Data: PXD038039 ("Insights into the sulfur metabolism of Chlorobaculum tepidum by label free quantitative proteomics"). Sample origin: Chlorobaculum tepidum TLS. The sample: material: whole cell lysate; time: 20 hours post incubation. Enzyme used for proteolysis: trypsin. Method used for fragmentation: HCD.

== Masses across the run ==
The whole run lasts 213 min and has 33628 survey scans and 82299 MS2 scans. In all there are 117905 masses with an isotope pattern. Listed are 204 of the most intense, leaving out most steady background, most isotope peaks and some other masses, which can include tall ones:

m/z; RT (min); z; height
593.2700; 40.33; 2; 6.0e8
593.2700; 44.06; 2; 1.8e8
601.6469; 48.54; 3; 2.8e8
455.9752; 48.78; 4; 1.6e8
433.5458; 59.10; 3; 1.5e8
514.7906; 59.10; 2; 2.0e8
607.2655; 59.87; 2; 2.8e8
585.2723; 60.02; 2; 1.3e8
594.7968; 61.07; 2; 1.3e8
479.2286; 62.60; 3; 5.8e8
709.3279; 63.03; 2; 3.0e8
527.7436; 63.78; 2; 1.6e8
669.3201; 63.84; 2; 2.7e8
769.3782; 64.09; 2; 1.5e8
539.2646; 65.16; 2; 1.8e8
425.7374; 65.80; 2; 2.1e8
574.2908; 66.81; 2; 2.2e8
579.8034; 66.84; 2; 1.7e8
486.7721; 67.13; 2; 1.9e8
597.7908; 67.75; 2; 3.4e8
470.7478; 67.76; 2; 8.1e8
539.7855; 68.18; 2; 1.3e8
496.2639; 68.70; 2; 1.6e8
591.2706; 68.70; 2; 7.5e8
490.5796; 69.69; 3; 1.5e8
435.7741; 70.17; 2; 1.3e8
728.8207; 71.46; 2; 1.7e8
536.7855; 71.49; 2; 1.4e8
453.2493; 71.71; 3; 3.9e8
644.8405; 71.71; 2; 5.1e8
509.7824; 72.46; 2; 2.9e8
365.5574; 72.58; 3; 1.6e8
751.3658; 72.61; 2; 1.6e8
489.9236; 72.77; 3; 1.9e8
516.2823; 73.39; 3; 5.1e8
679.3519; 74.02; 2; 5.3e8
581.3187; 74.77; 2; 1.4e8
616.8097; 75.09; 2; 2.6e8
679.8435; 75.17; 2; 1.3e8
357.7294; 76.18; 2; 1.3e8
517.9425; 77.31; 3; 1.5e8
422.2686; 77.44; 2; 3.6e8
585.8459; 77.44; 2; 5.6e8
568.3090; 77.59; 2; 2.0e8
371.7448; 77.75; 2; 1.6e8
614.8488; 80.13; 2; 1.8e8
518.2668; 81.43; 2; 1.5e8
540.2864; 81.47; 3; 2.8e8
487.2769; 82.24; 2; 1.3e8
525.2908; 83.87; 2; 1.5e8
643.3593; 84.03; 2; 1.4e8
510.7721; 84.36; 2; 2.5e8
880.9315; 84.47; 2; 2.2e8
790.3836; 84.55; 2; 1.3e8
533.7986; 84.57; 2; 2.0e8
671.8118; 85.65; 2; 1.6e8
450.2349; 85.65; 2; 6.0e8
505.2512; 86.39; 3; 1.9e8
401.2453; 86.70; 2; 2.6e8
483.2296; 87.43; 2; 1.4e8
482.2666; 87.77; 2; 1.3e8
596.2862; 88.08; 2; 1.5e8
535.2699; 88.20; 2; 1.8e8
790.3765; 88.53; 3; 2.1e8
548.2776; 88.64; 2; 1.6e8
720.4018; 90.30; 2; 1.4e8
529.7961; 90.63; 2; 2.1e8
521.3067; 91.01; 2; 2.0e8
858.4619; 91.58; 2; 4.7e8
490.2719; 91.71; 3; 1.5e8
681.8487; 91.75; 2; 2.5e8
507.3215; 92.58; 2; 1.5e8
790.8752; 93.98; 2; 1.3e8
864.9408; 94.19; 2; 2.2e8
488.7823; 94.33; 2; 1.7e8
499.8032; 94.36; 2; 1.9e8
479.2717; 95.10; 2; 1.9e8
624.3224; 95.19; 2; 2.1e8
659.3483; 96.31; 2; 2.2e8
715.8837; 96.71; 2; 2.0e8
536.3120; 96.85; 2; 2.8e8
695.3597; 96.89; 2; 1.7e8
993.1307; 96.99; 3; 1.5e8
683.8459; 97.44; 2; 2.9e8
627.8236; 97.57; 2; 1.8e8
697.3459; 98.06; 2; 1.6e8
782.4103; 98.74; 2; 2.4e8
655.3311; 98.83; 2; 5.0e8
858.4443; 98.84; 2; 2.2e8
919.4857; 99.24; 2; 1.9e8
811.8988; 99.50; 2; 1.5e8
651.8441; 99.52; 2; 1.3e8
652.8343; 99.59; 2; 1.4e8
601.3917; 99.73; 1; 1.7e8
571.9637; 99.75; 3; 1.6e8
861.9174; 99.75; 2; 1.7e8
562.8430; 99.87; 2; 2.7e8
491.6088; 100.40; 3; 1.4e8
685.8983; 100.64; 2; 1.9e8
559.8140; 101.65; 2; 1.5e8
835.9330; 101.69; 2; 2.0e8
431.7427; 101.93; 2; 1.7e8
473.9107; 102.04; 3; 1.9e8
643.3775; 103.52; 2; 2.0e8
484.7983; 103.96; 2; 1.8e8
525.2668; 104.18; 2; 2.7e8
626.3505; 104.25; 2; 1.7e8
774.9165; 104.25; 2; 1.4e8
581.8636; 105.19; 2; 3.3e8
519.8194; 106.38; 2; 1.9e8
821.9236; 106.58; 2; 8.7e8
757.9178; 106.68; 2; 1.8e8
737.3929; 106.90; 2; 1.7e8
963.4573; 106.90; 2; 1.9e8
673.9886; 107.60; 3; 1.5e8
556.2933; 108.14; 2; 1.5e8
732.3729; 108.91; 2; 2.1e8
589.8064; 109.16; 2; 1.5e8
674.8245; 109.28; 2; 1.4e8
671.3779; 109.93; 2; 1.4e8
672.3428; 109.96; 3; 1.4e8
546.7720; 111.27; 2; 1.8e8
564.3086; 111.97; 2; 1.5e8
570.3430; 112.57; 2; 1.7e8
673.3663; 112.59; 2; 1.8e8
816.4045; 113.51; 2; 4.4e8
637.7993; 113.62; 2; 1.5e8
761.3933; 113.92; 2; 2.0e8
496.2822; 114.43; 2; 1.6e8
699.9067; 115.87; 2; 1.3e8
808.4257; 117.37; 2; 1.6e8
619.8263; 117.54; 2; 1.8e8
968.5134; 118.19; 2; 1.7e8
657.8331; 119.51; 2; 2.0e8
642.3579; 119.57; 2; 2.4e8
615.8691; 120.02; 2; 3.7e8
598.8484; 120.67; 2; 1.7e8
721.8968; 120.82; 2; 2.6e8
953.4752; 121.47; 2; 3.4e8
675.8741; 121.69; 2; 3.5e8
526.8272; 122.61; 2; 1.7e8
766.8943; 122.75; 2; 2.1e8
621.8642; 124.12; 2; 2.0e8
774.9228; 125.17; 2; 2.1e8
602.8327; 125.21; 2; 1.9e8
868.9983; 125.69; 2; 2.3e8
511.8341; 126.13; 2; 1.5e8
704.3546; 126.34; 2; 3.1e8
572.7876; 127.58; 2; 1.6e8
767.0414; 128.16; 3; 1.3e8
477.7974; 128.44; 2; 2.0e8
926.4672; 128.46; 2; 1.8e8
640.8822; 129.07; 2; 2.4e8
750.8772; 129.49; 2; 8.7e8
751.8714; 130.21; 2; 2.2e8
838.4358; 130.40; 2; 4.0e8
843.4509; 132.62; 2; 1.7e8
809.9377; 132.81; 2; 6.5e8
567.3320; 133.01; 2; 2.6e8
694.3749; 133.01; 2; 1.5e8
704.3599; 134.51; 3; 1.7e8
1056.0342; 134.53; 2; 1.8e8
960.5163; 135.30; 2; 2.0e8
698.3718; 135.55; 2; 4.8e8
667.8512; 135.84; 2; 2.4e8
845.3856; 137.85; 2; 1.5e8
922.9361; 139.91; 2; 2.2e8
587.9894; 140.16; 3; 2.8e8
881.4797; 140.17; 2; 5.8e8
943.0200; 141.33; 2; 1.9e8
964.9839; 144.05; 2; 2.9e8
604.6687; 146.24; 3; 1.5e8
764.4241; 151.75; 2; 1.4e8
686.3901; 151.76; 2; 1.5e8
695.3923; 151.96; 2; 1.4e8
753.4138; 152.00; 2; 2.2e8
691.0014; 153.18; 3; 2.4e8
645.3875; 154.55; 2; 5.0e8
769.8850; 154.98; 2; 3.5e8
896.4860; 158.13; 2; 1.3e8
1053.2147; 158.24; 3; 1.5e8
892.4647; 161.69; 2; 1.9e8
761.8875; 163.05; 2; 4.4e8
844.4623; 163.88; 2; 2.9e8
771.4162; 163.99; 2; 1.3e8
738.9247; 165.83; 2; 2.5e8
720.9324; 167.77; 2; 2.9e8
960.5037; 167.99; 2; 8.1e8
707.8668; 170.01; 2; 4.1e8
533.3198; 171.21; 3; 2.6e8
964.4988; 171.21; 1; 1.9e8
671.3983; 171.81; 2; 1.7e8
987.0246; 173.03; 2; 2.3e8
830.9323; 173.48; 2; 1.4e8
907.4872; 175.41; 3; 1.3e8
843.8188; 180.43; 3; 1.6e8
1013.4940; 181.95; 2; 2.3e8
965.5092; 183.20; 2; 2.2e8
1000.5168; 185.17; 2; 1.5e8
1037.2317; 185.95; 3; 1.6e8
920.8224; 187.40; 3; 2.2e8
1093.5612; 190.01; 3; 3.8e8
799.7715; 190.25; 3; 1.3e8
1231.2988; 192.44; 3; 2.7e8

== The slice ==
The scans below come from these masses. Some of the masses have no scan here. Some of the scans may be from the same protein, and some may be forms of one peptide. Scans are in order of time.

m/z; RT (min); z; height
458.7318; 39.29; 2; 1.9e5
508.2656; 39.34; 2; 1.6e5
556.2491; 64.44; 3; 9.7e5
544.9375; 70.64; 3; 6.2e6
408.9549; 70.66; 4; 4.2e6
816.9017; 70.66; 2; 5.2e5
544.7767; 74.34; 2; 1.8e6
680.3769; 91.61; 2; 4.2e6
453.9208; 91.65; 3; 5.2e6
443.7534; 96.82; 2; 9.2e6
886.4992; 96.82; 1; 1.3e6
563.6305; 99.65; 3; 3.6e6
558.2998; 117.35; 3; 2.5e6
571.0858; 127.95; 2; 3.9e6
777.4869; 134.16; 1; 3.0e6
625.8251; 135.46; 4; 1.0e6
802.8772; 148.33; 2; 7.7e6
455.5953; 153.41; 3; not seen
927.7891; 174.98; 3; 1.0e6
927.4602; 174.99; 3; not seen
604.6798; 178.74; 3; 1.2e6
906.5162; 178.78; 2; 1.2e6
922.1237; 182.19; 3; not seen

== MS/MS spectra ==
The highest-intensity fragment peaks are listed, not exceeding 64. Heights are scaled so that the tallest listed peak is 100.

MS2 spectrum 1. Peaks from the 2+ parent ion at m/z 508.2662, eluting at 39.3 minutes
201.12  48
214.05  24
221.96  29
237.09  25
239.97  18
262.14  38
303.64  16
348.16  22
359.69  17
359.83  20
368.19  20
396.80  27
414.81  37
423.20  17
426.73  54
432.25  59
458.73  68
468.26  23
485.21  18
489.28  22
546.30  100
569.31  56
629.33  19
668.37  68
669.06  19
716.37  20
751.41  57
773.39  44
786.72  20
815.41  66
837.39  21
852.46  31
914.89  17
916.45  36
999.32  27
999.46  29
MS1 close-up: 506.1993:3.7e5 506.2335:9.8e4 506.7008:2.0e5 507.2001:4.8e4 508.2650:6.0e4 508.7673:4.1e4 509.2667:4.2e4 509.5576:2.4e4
Proposed peptide: VTM[Oxidation]VHGIDK
Match confidence: 99%
Protein: Pyridoxal phosphate homeostasis protein (CT1814, Q8KBH3)
Marked peaks: y2+ at 262.14, y4+ at 432.25, y5+ at 569.31, y6+ at 668.37, y7+ at 815.41, y8+ at 916.45, y8++ at 458.73, b2+ at 201.12, b3+ at 348.16, y7-CH4SO+ at 751.41, y8-CH4SO+ at 852.46, y8-CH4SO++ at 426.73, internal HGID at 423.20

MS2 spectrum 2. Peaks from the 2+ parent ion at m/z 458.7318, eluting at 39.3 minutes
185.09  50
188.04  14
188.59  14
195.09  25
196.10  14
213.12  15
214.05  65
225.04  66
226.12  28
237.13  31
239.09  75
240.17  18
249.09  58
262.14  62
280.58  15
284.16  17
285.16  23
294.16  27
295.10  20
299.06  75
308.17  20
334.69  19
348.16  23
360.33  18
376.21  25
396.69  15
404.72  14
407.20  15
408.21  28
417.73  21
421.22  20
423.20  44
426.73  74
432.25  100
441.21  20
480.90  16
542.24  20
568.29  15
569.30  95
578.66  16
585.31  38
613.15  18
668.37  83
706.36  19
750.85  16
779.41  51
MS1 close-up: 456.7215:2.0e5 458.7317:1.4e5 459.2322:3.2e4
Against scan 1, this peptide measures about 99.07 Da lighter. Recurring here: scan 1's y2+, y4+, y5+ and y6+. Moved by the same mass: scan 1's b3+ to 249.09 (b2+ here).
Proposed peptide: TM[Oxidation]VHGIDK
Match confidence: 99%
Protein: Pyridoxal phosphate homeostasis protein (CT1814, Q8KBH3)
Marked peaks: y2+ at 262.14, y4+ at 432.25, y5+ at 569.30, y5++ at 285.16, y6+ at 668.37, y6++ at 334.69, y7++ at 408.21, b2+ at 249.09, b3+ at 348.16, b5+ at 542.24, y7-CH4SO++ at 376.21, b2-CH4SO+ at 185.09, b3-CH4SO+ at 284.16, b4-CH4SO+ at 421.22, b7-CH4SO+ at 706.36, parent-CH4SO++ at 426.73, internal VHG at 294.16, internal HGI at 308.17, internal HGID at 423.20

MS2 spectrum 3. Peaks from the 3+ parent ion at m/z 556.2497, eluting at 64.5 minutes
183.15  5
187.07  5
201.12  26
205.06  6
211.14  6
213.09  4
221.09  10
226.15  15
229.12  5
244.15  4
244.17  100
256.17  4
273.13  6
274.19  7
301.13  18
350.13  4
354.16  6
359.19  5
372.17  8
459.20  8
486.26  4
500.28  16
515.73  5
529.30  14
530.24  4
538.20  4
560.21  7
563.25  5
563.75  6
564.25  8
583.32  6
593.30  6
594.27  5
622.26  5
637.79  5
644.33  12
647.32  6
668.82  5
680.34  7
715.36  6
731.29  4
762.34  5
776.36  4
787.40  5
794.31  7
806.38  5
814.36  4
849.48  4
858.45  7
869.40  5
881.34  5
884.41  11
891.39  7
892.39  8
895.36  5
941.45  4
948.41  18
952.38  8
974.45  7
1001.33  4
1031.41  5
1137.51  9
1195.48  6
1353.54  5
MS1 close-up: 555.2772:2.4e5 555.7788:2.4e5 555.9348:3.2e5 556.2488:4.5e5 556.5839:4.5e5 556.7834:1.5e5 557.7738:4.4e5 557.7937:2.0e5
Proposed peptide: ASAYHYSGDADGLDPK
Match confidence: 99%
Protein: MoaA/nifB/pqqE family protein (CT1749, Q8KBN6)
Marked peaks: y2+ at 244.17, y3+ at 359.19, y5+ at 529.30, y6+ at 644.33, y7+ at 715.36, y10+ at 974.45, y11+ at 1137.51, y12++ at 637.79, b5+ at 530.24, b9+ at 952.38, b12+ at 1195.48, y2-H2O+ at 226.15, y9-H2O+ at 869.40, internal AYH at 372.17, internal SAYH at 459.20

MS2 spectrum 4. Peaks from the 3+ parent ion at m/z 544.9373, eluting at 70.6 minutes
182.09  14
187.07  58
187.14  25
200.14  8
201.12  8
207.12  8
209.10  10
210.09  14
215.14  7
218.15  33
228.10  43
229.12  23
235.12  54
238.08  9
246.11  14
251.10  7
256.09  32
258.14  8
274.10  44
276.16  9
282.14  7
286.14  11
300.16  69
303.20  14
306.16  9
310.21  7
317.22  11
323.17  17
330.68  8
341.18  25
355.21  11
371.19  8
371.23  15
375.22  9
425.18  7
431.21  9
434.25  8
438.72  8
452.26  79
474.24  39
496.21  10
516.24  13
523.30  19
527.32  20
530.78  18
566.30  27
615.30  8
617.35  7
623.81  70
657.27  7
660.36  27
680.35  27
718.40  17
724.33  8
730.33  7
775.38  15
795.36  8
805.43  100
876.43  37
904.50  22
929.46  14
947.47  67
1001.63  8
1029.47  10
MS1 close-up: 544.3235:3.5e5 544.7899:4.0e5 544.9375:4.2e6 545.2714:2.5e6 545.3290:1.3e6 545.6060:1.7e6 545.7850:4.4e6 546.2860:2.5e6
Proposed peptide: DGTIDAIATDHAPHAK
Match confidence: 99%
Protein: Dihydroorotase (pyrC, Q8KDK5)
Marked peaks: y2+ at 218.15, y3+ at 355.21, y4+ at 452.26, y5+ at 523.30, y6+ at 660.36, y6++ at 330.68, y7+ at 775.38, y8+ at 876.43, y8++ at 438.72, y9+ at 947.47, y9++ at 474.24, y10++ at 530.78, y11++ at 566.30, y12++ at 623.81, y13++ at 680.35, b3+ at 274.10, y2-H2O+ at 200.14, y2-NH3+ at 201.12, y4-H2O+ at 434.25, y9-H2O+ at 929.46, y12-NH3++ at 615.30, b3-H2O+ at 256.09, a3+ at 246.11, internal TI-CO at 187.14, internal PH-CO at 207.12, internal HA at 209.10, internal TI at 215.14, internal ID at 229.12, internal PH at 235.12, internal IDA at 300.16, internal HAP at 306.16, internal DAIA at 371.19, internal ATDH at 425.18
Likely also present: DAVSTELVEK (2+), giving b2+ at 187.07, y2+ at 276.16, b3+ at 286.14, y3+ at 375.22, y5+ at 617.35, y6+ at 718.40, y7+ at 805.43, y8+ at 904.50

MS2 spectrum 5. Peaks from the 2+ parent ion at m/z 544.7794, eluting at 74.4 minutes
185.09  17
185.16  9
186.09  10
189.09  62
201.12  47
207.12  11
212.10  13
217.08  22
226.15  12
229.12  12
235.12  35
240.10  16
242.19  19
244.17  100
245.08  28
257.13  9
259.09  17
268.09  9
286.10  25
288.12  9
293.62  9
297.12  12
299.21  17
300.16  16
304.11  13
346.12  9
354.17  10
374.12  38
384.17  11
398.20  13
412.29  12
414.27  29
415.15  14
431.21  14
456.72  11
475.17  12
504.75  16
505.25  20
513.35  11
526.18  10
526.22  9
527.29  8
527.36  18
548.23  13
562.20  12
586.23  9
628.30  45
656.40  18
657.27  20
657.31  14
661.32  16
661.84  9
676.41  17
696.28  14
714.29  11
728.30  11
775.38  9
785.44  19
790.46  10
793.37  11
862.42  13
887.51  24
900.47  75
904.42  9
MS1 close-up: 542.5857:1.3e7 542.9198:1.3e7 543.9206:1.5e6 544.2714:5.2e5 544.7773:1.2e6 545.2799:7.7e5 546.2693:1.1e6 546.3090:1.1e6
Proposed peptide: STDEEIGLKP
Match confidence: 99%
Protein: MoaA/nifB/pqqE family protein (CT1749, Q8KBN6)
Marked peaks: y2+ at 244.17, y4+ at 414.27, y5+ at 527.36, y6+ at 656.40, y7+ at 785.44, y8+ at 900.47, b2+ at 189.09, b3+ at 304.11, b5+ at 562.20, y2-H2O+ at 226.15, b3-H2O+ at 286.10, b4-H2O+ at 415.15, b6-H2O+ at 657.27, b7-H2O+ at 714.29, internal GLK at 299.21, internal EIG at 300.16, internal TDE at 346.12, internal DEE at 374.12, internal IGLK at 412.29, internal TDEE at 475.17

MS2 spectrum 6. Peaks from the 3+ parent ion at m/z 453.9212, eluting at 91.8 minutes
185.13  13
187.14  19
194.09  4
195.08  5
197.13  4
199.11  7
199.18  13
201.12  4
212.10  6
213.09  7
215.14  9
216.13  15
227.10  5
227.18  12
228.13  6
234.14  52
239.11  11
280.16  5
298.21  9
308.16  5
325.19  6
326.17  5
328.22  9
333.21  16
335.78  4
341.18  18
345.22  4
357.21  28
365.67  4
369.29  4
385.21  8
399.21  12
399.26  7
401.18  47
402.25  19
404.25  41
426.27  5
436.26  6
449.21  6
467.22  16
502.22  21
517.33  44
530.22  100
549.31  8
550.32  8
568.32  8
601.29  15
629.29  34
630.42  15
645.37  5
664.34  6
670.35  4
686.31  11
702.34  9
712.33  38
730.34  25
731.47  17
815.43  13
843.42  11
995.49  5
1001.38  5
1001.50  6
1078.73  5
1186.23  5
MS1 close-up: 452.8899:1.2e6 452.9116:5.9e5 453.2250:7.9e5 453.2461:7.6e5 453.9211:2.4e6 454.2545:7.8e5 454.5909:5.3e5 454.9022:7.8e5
Proposed peptide: REDEVTLIAVSK
Match confidence: 99%
Protein: Pyridoxal phosphate homeostasis protein (CT1814, Q8KBH3)
Marked peaks: y2+ at 234.14, y3+ at 333.21, y4+ at 404.25, y5+ at 517.33, y6+ at 630.42, y7+ at 731.47, b3+ at 401.18, b4+ at 530.22, b5+ at 629.29, b6+ at 730.34, b6++ at 365.67, b7+ at 843.42, y2-H2O+ at 216.13, b6-H2O+ at 712.33, a4+ at 502.22, a5+ at 601.29, a6+ at 702.34, a7+ at 815.43, internal IA at 185.13, internal TL-CO at 187.14, internal TL-H2O at 197.13, internal LI-CO at 199.18, internal VT at 201.12, internal TL at 215.14, internal LI at 227.18, internal LIA at 298.21, internal TLI at 328.22, internal TLIA at 399.26
Likely also present: HTVEPEDFGLGR (3+), giving b2+ at 239.11, y3+ at 345.22, y4+ at 402.25, b4+ at 467.22, y5+ at 549.31, y6+ at 664.34

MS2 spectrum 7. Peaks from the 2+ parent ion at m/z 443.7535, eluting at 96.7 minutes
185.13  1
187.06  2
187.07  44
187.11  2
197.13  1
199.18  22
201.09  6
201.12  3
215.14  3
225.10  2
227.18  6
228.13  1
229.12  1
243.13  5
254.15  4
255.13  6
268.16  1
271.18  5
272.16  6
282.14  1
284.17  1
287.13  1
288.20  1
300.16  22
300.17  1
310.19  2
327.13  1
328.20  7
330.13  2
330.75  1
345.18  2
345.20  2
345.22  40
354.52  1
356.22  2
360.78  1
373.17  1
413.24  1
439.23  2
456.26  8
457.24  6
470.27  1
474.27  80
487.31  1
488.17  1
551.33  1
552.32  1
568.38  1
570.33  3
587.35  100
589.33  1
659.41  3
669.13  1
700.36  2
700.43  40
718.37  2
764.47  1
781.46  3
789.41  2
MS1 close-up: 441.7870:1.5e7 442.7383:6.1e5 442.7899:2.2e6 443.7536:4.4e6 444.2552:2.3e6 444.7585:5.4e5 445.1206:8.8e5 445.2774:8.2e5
Proposed peptide: DALIEGLR
Match confidence: 99%
Protein: Dihydroorotase (pyrC, Q8KDK5)
Marked peaks: y2+ at 288.20, y3+ at 345.22, y4+ at 474.27, y5+ at 587.35, y6+ at 700.43, b2+ at 187.07, b3+ at 300.16, b4+ at 413.24, y2-NH3+ at 271.18, y3-NH3+ at 328.20, y4-H2O+ at 456.26, y4-NH3+ at 457.24, y5-NH3+ at 570.33, b3-H2O+ at 282.14, a3+ at 272.16, internal AL at 185.13, internal LI-CO at 199.18, internal IE-CO at 215.14, internal LI at 227.18, internal IE at 243.13, internal LIE at 356.22

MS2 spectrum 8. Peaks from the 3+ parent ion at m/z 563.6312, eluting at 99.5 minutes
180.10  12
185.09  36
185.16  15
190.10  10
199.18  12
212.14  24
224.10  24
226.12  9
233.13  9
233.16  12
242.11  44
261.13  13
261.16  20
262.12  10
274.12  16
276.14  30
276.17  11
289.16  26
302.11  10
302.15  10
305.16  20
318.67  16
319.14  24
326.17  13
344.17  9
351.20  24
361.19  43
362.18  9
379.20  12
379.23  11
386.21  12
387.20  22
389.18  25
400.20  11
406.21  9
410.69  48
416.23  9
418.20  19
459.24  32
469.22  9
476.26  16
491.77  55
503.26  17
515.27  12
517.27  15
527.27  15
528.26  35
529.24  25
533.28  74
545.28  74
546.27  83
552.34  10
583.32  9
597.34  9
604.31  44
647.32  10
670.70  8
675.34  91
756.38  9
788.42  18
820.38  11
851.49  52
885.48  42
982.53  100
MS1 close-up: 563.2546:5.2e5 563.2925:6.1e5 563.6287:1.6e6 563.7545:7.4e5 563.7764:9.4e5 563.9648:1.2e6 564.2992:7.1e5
Proposed peptide: GNFIM[Oxidation]KPPLASVENR
Match confidence: 99%
Protein: Dihydroorotase (pyrC, Q8KDK5)
Marked peaks: y2+ at 289.16, y3+ at 418.20, y4+ at 517.27, y5+ at 604.31, y6+ at 675.34, y7+ at 788.42, y8+ at 885.48, y9+ at 982.53, y9++ at 491.77, b3+ at 319.14, y7-NH3++ at 386.21, b3-NH3+ at 302.11, internal PPLA at 379.23

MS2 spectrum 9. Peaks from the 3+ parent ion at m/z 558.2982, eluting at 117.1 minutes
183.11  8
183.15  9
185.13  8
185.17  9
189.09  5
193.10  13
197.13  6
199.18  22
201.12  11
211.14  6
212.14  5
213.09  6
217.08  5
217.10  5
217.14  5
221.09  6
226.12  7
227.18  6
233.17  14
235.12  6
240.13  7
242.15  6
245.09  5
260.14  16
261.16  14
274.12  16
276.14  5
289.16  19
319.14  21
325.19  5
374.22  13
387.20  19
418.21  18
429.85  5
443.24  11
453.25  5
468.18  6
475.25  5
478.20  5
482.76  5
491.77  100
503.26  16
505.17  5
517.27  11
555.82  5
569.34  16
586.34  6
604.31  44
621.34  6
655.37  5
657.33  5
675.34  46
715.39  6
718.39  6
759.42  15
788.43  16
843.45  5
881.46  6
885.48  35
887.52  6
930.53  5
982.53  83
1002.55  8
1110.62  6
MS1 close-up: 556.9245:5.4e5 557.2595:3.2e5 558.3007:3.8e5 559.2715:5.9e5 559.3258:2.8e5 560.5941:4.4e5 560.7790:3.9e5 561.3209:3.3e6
Compared with scan 8, the neutral mass is about 16.00 Da lighter. Recurring here: that scan's b3+, y2+, y3+, y4+, y5+, y6+, y9+ and y9++.
Proposed peptide: GNFIMKPPLASVENR
Match confidence: 99%
Protein: Dihydroorotase (pyrC, Q8KDK5)
Marked peaks: y2+ at 289.16, y3+ at 418.21, y4+ at 517.27, y5+ at 604.31, y6+ at 675.34, y9+ at 982.53, y9++ at 491.77, y10+ at 1110.62, y10++ at 555.82, y11++ at 621.34, b3+ at 319.14, y6-H2O+ at 657.33, y9-H2O++ at 482.76, internal PL-CO at 183.15, internal LA at 185.13, internal PL at 211.14, internal FI-CO at 233.17, internal MK at 260.14, internal FI at 261.16

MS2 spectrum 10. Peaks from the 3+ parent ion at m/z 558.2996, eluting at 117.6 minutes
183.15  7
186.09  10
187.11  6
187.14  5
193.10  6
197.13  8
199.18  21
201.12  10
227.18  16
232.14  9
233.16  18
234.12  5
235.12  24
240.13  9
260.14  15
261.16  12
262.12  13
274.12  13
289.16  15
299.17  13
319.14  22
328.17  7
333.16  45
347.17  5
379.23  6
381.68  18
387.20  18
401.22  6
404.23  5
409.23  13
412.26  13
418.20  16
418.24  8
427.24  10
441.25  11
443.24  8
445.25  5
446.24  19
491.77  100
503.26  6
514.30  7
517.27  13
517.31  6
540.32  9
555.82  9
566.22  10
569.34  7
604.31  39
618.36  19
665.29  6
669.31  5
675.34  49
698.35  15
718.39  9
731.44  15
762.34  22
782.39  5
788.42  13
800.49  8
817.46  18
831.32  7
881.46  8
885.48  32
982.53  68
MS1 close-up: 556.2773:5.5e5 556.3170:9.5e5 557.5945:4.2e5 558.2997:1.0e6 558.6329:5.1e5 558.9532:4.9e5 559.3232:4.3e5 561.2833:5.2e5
Same precursor as scan 9. Recurring here: scan 9's y2+, y3+, y4+, y5+, y6+, y9+, y9++ and y10++.
Proposed peptide: GNFIMKPPLASVENR
Match confidence: 99%
Protein: Dihydroorotase (pyrC, Q8KDK5)
Marked peaks: y2+ at 289.16, y3+ at 418.20, y4+ at 517.27, y5+ at 604.31, y6+ at 675.34, y9+ at 982.53, y9++ at 491.77, y10++ at 555.82, b3+ at 319.14, internal PPLA at 379.23

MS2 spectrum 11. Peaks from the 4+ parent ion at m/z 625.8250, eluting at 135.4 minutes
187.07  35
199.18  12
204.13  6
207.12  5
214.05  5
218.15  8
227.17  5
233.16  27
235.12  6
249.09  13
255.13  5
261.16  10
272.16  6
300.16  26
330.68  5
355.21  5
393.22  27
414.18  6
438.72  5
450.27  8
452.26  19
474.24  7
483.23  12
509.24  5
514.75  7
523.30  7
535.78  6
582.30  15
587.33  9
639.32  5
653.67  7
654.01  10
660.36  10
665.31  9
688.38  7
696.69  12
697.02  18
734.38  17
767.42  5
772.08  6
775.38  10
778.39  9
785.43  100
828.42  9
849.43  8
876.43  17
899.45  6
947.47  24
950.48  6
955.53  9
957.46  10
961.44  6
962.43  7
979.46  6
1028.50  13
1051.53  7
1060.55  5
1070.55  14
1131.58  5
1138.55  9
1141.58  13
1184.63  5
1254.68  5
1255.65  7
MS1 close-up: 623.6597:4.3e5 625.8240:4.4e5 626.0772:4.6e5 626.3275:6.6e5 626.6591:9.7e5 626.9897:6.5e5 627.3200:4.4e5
Against scan 4, the neutral mass is about 867.48 Da heavier. The peaks in common include that scan's y5+, y6+, y6++, y7+, y8+, y8++, y9+ and y9++. Moved by the same mass: scan 4's b3+ to 1141.58 (b11+ here).
Proposed peptide: DALIEGLRDGTIDAIATDHAPHAK
Match confidence: 99%
Protein: Dihydroorotase (pyrC, Q8KDK5)
Marked peaks: y2+ at 218.15, y3+ at 355.21, y4+ at 452.26, y5+ at 523.30, y6+ at 660.36, y6++ at 330.68, y7+ at 775.38, y8+ at 876.43, y8++ at 438.72, y9+ at 947.47, y9++ at 474.24, y10+ at 1060.55, y11+ at 1131.58, y19+++ at 653.67, y20+++ at 696.69, y21+++ at 734.38, y22+++ at 772.08, b2+ at 187.07, b3+ at 300.16, b11+ at 1141.58, b12+ at 1254.68, a3+ at 272.16, y19+++ isotope at 654.01, y20+++ isotope at 697.02
Likely also present: LFTM[Oxidation]LGENGIPTHFVGK (3+), giving y2+ at 204.13, b2+ at 261.16, y4+ at 450.27, b4+ at 509.24, y5+ at 587.33, y6+ at 688.38, y7+ at 785.43, y9+ at 955.53, b9+ at 979.46

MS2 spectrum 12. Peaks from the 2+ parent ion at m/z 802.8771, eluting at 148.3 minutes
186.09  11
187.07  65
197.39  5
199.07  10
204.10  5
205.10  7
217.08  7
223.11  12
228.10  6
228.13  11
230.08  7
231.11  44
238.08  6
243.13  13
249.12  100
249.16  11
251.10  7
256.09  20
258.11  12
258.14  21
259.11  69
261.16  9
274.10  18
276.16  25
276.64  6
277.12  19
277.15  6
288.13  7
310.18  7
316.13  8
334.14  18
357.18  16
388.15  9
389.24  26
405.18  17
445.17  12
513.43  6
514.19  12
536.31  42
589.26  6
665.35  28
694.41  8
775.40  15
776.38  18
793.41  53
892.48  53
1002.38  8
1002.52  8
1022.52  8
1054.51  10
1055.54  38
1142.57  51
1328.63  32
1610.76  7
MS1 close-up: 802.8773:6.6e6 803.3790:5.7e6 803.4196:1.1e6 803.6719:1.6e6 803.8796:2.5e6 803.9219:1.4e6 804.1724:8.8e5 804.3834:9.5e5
Proposed peptide: EFGESYVQEFLEK
Match confidence: 99%
Protein: Pyridoxal phosphate homeostasis protein (CT1814, Q8KBH3)
Marked peaks: y2+ at 276.16, y3+ at 389.24, y4+ at 536.31, y5+ at 665.35, y6+ at 793.41, y7+ at 892.48, y8+ at 1055.54, y9+ at 1142.57, y11+ at 1328.63, b2+ at 277.12, b3+ at 334.14, y2-H2O+ at 258.14, y6-H2O+ at 775.40, y6-NH3+ at 776.38, b2-H2O+ at 259.11, b3-H2O+ at 316.13, b4-H2O+ at 445.17, a2+ at 249.12, internal GE at 187.07, internal ES-H2O at 199.07, internal FG at 205.10, internal ES at 217.08, internal SY-CO at 223.11, internal VQ at 228.13, internal LE at 243.13, internal SY at 251.10, internal GES-H2O at 256.09, internal QE at 258.11, internal FL at 261.16, internal GES at 274.10, internal VQE at 357.18, internal QEF at 405.18

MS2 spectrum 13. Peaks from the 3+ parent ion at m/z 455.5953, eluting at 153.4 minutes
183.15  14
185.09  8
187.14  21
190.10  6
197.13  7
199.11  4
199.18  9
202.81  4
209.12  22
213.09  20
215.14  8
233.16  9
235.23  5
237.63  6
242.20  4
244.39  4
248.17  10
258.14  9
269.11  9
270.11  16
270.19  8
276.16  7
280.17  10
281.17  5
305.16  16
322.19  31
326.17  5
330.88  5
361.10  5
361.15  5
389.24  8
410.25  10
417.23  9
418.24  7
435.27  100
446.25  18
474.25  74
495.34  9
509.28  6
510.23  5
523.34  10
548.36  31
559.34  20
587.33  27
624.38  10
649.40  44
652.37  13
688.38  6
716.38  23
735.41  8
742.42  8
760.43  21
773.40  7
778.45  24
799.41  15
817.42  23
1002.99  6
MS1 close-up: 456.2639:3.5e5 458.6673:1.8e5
Proposed peptide: RIM[Oxidation]GLETILFR
Match confidence: 99%
Protein: Dihydroorotase (pyrC, Q8KDK5)
Marked peaks: y2+ at 322.19, y3+ at 435.27, y4+ at 548.36, y5+ at 649.40, y6+ at 778.45, b2+ at 270.19, b3+ at 417.23, b3++ at 209.12, b4+ at 474.25, b4++ at 237.63, b5+ at 587.33, b6+ at 716.38, b7+ at 817.42, y2-NH3+ at 305.16, y3-NH3+ at 418.24, y6-H2O+ at 760.43, b4-CH4SO+ at 410.25, b5-CH4SO+ at 523.34, b6-CH4SO+ at 652.37, b7-H2O+ at 799.41, a2+ at 242.20, a4+ at 446.25, a5+ at 559.34, a6+ at 688.38, internal TI-CO at 187.14, internal TI-H2O at 197.13, internal TI at 215.14

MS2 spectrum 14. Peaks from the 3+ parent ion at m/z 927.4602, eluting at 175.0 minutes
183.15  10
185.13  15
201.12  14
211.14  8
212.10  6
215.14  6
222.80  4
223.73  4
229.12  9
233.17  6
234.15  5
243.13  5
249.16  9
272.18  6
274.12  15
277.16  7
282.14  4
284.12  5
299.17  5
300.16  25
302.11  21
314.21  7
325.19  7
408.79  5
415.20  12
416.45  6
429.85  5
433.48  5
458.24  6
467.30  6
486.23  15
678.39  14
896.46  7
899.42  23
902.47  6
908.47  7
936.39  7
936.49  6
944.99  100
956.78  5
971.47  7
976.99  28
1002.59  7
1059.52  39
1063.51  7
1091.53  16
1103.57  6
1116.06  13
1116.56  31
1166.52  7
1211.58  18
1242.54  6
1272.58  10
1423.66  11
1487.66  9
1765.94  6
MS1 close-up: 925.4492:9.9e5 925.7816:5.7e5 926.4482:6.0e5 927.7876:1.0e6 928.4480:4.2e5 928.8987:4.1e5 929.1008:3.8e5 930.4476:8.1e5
Proposed peptide: AIDWLGGDPLVRPDWYELM[Oxidation]QYAR
Match confidence: 90%
Protein: MoaA/nifB/pqqE family protein (CT1749, Q8KBN6)
Marked peaks: y11+ at 1487.66, y15++ at 976.99, y18++ at 1091.53, b2+ at 185.13, b3+ at 300.16, b4+ at 486.23, y9-CH4SO+ at 1211.58, y11-CH4SO+ at 1423.66, y15-CH4SO++ at 944.99, y18-CH4SO++ at 1059.52, b3-H2O+ at 282.14, a4+ at 458.24

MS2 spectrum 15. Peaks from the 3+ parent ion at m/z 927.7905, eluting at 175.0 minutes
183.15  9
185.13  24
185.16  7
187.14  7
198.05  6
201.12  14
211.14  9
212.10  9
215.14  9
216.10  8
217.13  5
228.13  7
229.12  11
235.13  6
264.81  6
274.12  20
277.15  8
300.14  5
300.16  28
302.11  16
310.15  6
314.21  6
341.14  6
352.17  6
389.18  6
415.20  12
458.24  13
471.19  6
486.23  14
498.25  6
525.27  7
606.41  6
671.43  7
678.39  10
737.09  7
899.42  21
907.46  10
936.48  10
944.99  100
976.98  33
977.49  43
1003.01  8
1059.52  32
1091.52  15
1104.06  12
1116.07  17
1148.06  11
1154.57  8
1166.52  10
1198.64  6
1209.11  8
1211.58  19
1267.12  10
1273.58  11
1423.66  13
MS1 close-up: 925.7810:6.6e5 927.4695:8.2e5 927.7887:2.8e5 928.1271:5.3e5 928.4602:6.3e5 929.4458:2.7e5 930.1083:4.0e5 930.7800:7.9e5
Proposed peptide: AIDWLGGDPLVRPDWYELM[Oxidation]QYAR selected as M+1
Match confidence: 55%
Alternatives: AIDWLGGDPLVRPDW[Oxidation]YELMQYAR selected as M+1 [5%]
Same sequence; the site is what is uncertain.
Protein: MoaA/nifB/pqqE family protein (CT1749, Q8KBN6), if the peptide is right
Marked peaks, taking the likeliest candidate: y15++ at 976.98, y18++ at 1091.52, y19++ at 1148.06, b2+ at 185.13, b3+ at 300.16, b4+ at 486.23, y9-CH4SO+ at 1211.58, y11-CH4SO+ at 1423.66, y15-CH4SO++ at 944.99, y18-CH4SO++ at 1059.52, y19-CH4SO++ at 1116.07, a4+ at 458.24, y15++ isotope at 977.49

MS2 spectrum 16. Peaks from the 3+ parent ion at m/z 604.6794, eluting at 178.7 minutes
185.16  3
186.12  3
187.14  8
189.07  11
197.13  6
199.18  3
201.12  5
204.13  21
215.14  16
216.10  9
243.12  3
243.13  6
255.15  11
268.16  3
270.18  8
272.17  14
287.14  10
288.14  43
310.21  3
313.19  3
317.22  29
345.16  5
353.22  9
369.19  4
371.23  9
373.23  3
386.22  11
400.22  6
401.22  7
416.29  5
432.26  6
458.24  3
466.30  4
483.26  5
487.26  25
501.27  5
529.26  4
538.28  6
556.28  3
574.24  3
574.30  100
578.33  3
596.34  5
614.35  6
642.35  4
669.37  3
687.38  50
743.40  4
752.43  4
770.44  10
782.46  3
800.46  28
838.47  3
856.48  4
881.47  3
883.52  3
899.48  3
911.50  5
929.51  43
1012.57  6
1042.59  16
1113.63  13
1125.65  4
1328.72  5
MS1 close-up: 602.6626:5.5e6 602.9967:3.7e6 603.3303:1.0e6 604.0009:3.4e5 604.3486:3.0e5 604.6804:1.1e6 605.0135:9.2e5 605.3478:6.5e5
Proposed peptide: GVITLSQAIELLSTNPR
Match confidence: 99%
Protein: Dihydroorotase (pyrC, Q8KDK5)
Marked peaks: y2+ at 272.17, y3+ at 386.22, y4+ at 487.26, y5+ at 574.30, y6+ at 687.38, y7+ at 800.46, y8+ at 929.51, y9+ at 1042.59, y10+ at 1113.63, y12+ at 1328.72, b3+ at 270.18, b4+ at 371.23, b8+ at 770.44, b9+ at 883.52, b10+ at 1012.57, b11+ at 1125.65, y2-NH3+ at 255.15, y3-NH3+ at 369.19, y5-H2O+ at 556.28, y6-H2O+ at 669.37, y7-H2O+ at 782.46, y8-H2O+ at 911.50, b4-H2O+ at 353.22, b5-H2O+ at 466.30, b8-H2O+ at 752.43, internal IT-CO at 187.14, internal IT-H2O at 197.13, internal LS at 201.12, internal IT at 215.14, internal SQ at 216.10, internal IE at 243.13, internal SQA at 287.14, internal QAI at 313.19, internal LSQA at 400.22

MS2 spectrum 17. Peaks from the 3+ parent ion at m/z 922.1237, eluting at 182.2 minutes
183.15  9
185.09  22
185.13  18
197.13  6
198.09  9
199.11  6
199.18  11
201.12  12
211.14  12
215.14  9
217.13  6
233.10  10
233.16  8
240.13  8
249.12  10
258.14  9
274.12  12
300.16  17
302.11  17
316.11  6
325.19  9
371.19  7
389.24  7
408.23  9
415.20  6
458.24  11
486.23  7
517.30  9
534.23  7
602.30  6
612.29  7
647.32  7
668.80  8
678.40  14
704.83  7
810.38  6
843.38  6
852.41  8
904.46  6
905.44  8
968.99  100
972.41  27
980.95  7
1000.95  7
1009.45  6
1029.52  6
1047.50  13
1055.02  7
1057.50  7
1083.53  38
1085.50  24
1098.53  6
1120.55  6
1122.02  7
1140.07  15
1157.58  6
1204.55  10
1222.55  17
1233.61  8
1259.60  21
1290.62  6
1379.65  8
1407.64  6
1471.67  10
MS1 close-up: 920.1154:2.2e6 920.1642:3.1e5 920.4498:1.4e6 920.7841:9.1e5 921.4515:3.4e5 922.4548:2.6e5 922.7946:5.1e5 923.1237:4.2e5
Against scan 14, the neutral mass is about 16.01 Da lighter. Recurring here: scan 14's b2+, b3+ and b4+. Moved by the same mass, divided by the ion's charge: that scan's y11+ to 1471.67, y15++ to 968.99, y18++ to 1083.53.
Proposed peptide: AIDWLGGDPLVRPDWYELMQYAR
Match confidence: 90%
Protein: MoaA/nifB/pqqE family protein (CT1749, Q8KBN6)
Marked peaks: y9+ at 1259.60, y11+ at 1471.67, y15++ at 968.99, y17++ at 1055.02, y18++ at 1083.53, y19++ at 1140.07, y21++ at 1290.62, b2+ at 185.13, b3+ at 300.16, b4+ at 486.23, b8-H2O+ at 810.38, a4+ at 458.24, internal IDW at 415.20, internal PLVRPD at 678.40

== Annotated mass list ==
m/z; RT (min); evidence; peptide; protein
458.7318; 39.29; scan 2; TM[Oxidation]VHGIDK; Pyridoxal phosphate homeostasis protein (Q8KBH3)
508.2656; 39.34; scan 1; VTM[Oxidation]VHGIDK; Pyridoxal phosphate homeostasis protein (Q8KBH3)
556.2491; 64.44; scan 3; ASAYHYSGDADGLDPK; MoaA/nifB/pqqE family protein (Q8KBN6)
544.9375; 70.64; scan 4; DGTIDAIATDHAPHAK; pyrC
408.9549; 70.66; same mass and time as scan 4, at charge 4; DGTIDAIATDHAPHAK; pyrC
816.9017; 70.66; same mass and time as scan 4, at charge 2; DGTIDAIATDHAPHAK; pyrC
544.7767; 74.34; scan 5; STDEEIGLKP; MoaA/nifB/pqqE family protein (Q8KBN6)
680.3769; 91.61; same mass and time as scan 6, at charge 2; REDEVTLIAVSK; Pyridoxal phosphate homeostasis protein (Q8KBH3)
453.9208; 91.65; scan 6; REDEVTLIAVSK; Pyridoxal phosphate homeostasis protein (Q8KBH3)
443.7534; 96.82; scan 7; DALIEGLR; pyrC
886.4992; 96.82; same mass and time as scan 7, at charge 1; DALIEGLR; pyrC
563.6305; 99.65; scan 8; GNFIM[Oxidation]KPPLASVENR; pyrC
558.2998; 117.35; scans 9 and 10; GNFIMKPPLASVENR; pyrC
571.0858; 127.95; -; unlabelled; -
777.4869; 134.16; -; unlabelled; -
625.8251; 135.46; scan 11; DALIEGLRDGTIDAIATDHAPHAK; pyrC
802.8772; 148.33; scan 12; EFGESYVQEFLEK; Pyridoxal phosphate homeostasis protein (Q8KBH3)
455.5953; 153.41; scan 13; RIM[Oxidation]GLETILFR; pyrC
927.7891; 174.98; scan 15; AIDWLGGDPLVRPDWYELM[Oxidation]QYAR selected as M+1 (uncertain); MoaA/nifB/pqqE family protein (Q8KBN6), if the peptide is right
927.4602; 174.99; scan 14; AIDWLGGDPLVRPDWYELM[Oxidation]QYAR; MoaA/nifB/pqqE family protein (Q8KBN6)
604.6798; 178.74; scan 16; GVITLSQAIELLSTNPR; pyrC
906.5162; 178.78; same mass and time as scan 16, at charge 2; GVITLSQAIELLSTNPR; pyrC
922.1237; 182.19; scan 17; AIDWLGGDPLVRPDWYELMQYAR; MoaA/nifB/pqqE family protein (Q8KBN6)

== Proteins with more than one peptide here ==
- Scans 1, 2, 6 and 12: 4 peptides of Pyridoxal phosphate homeostasis protein (CT1814, Q8KBH3). These scans cover residues 25-36, 53-65 and 96-104 of its 229 residues.
- Scans 3, 5, 14 and 17: 3 peptides of MoaA/nifB/pqqE family protein (CT1749, Q8KBN6). These scans cover residues 84-106, 336-351 and 373-382 of its 382 residues. Scan 15 may belong here too.
- Scans 4, 7, 8, 9, 10, 11, 13 and 16: 6 peptides of Dihydroorotase (pyrC, Q8KDK5). These scans cover residues 289-327 and 359-386 of its 439 residues.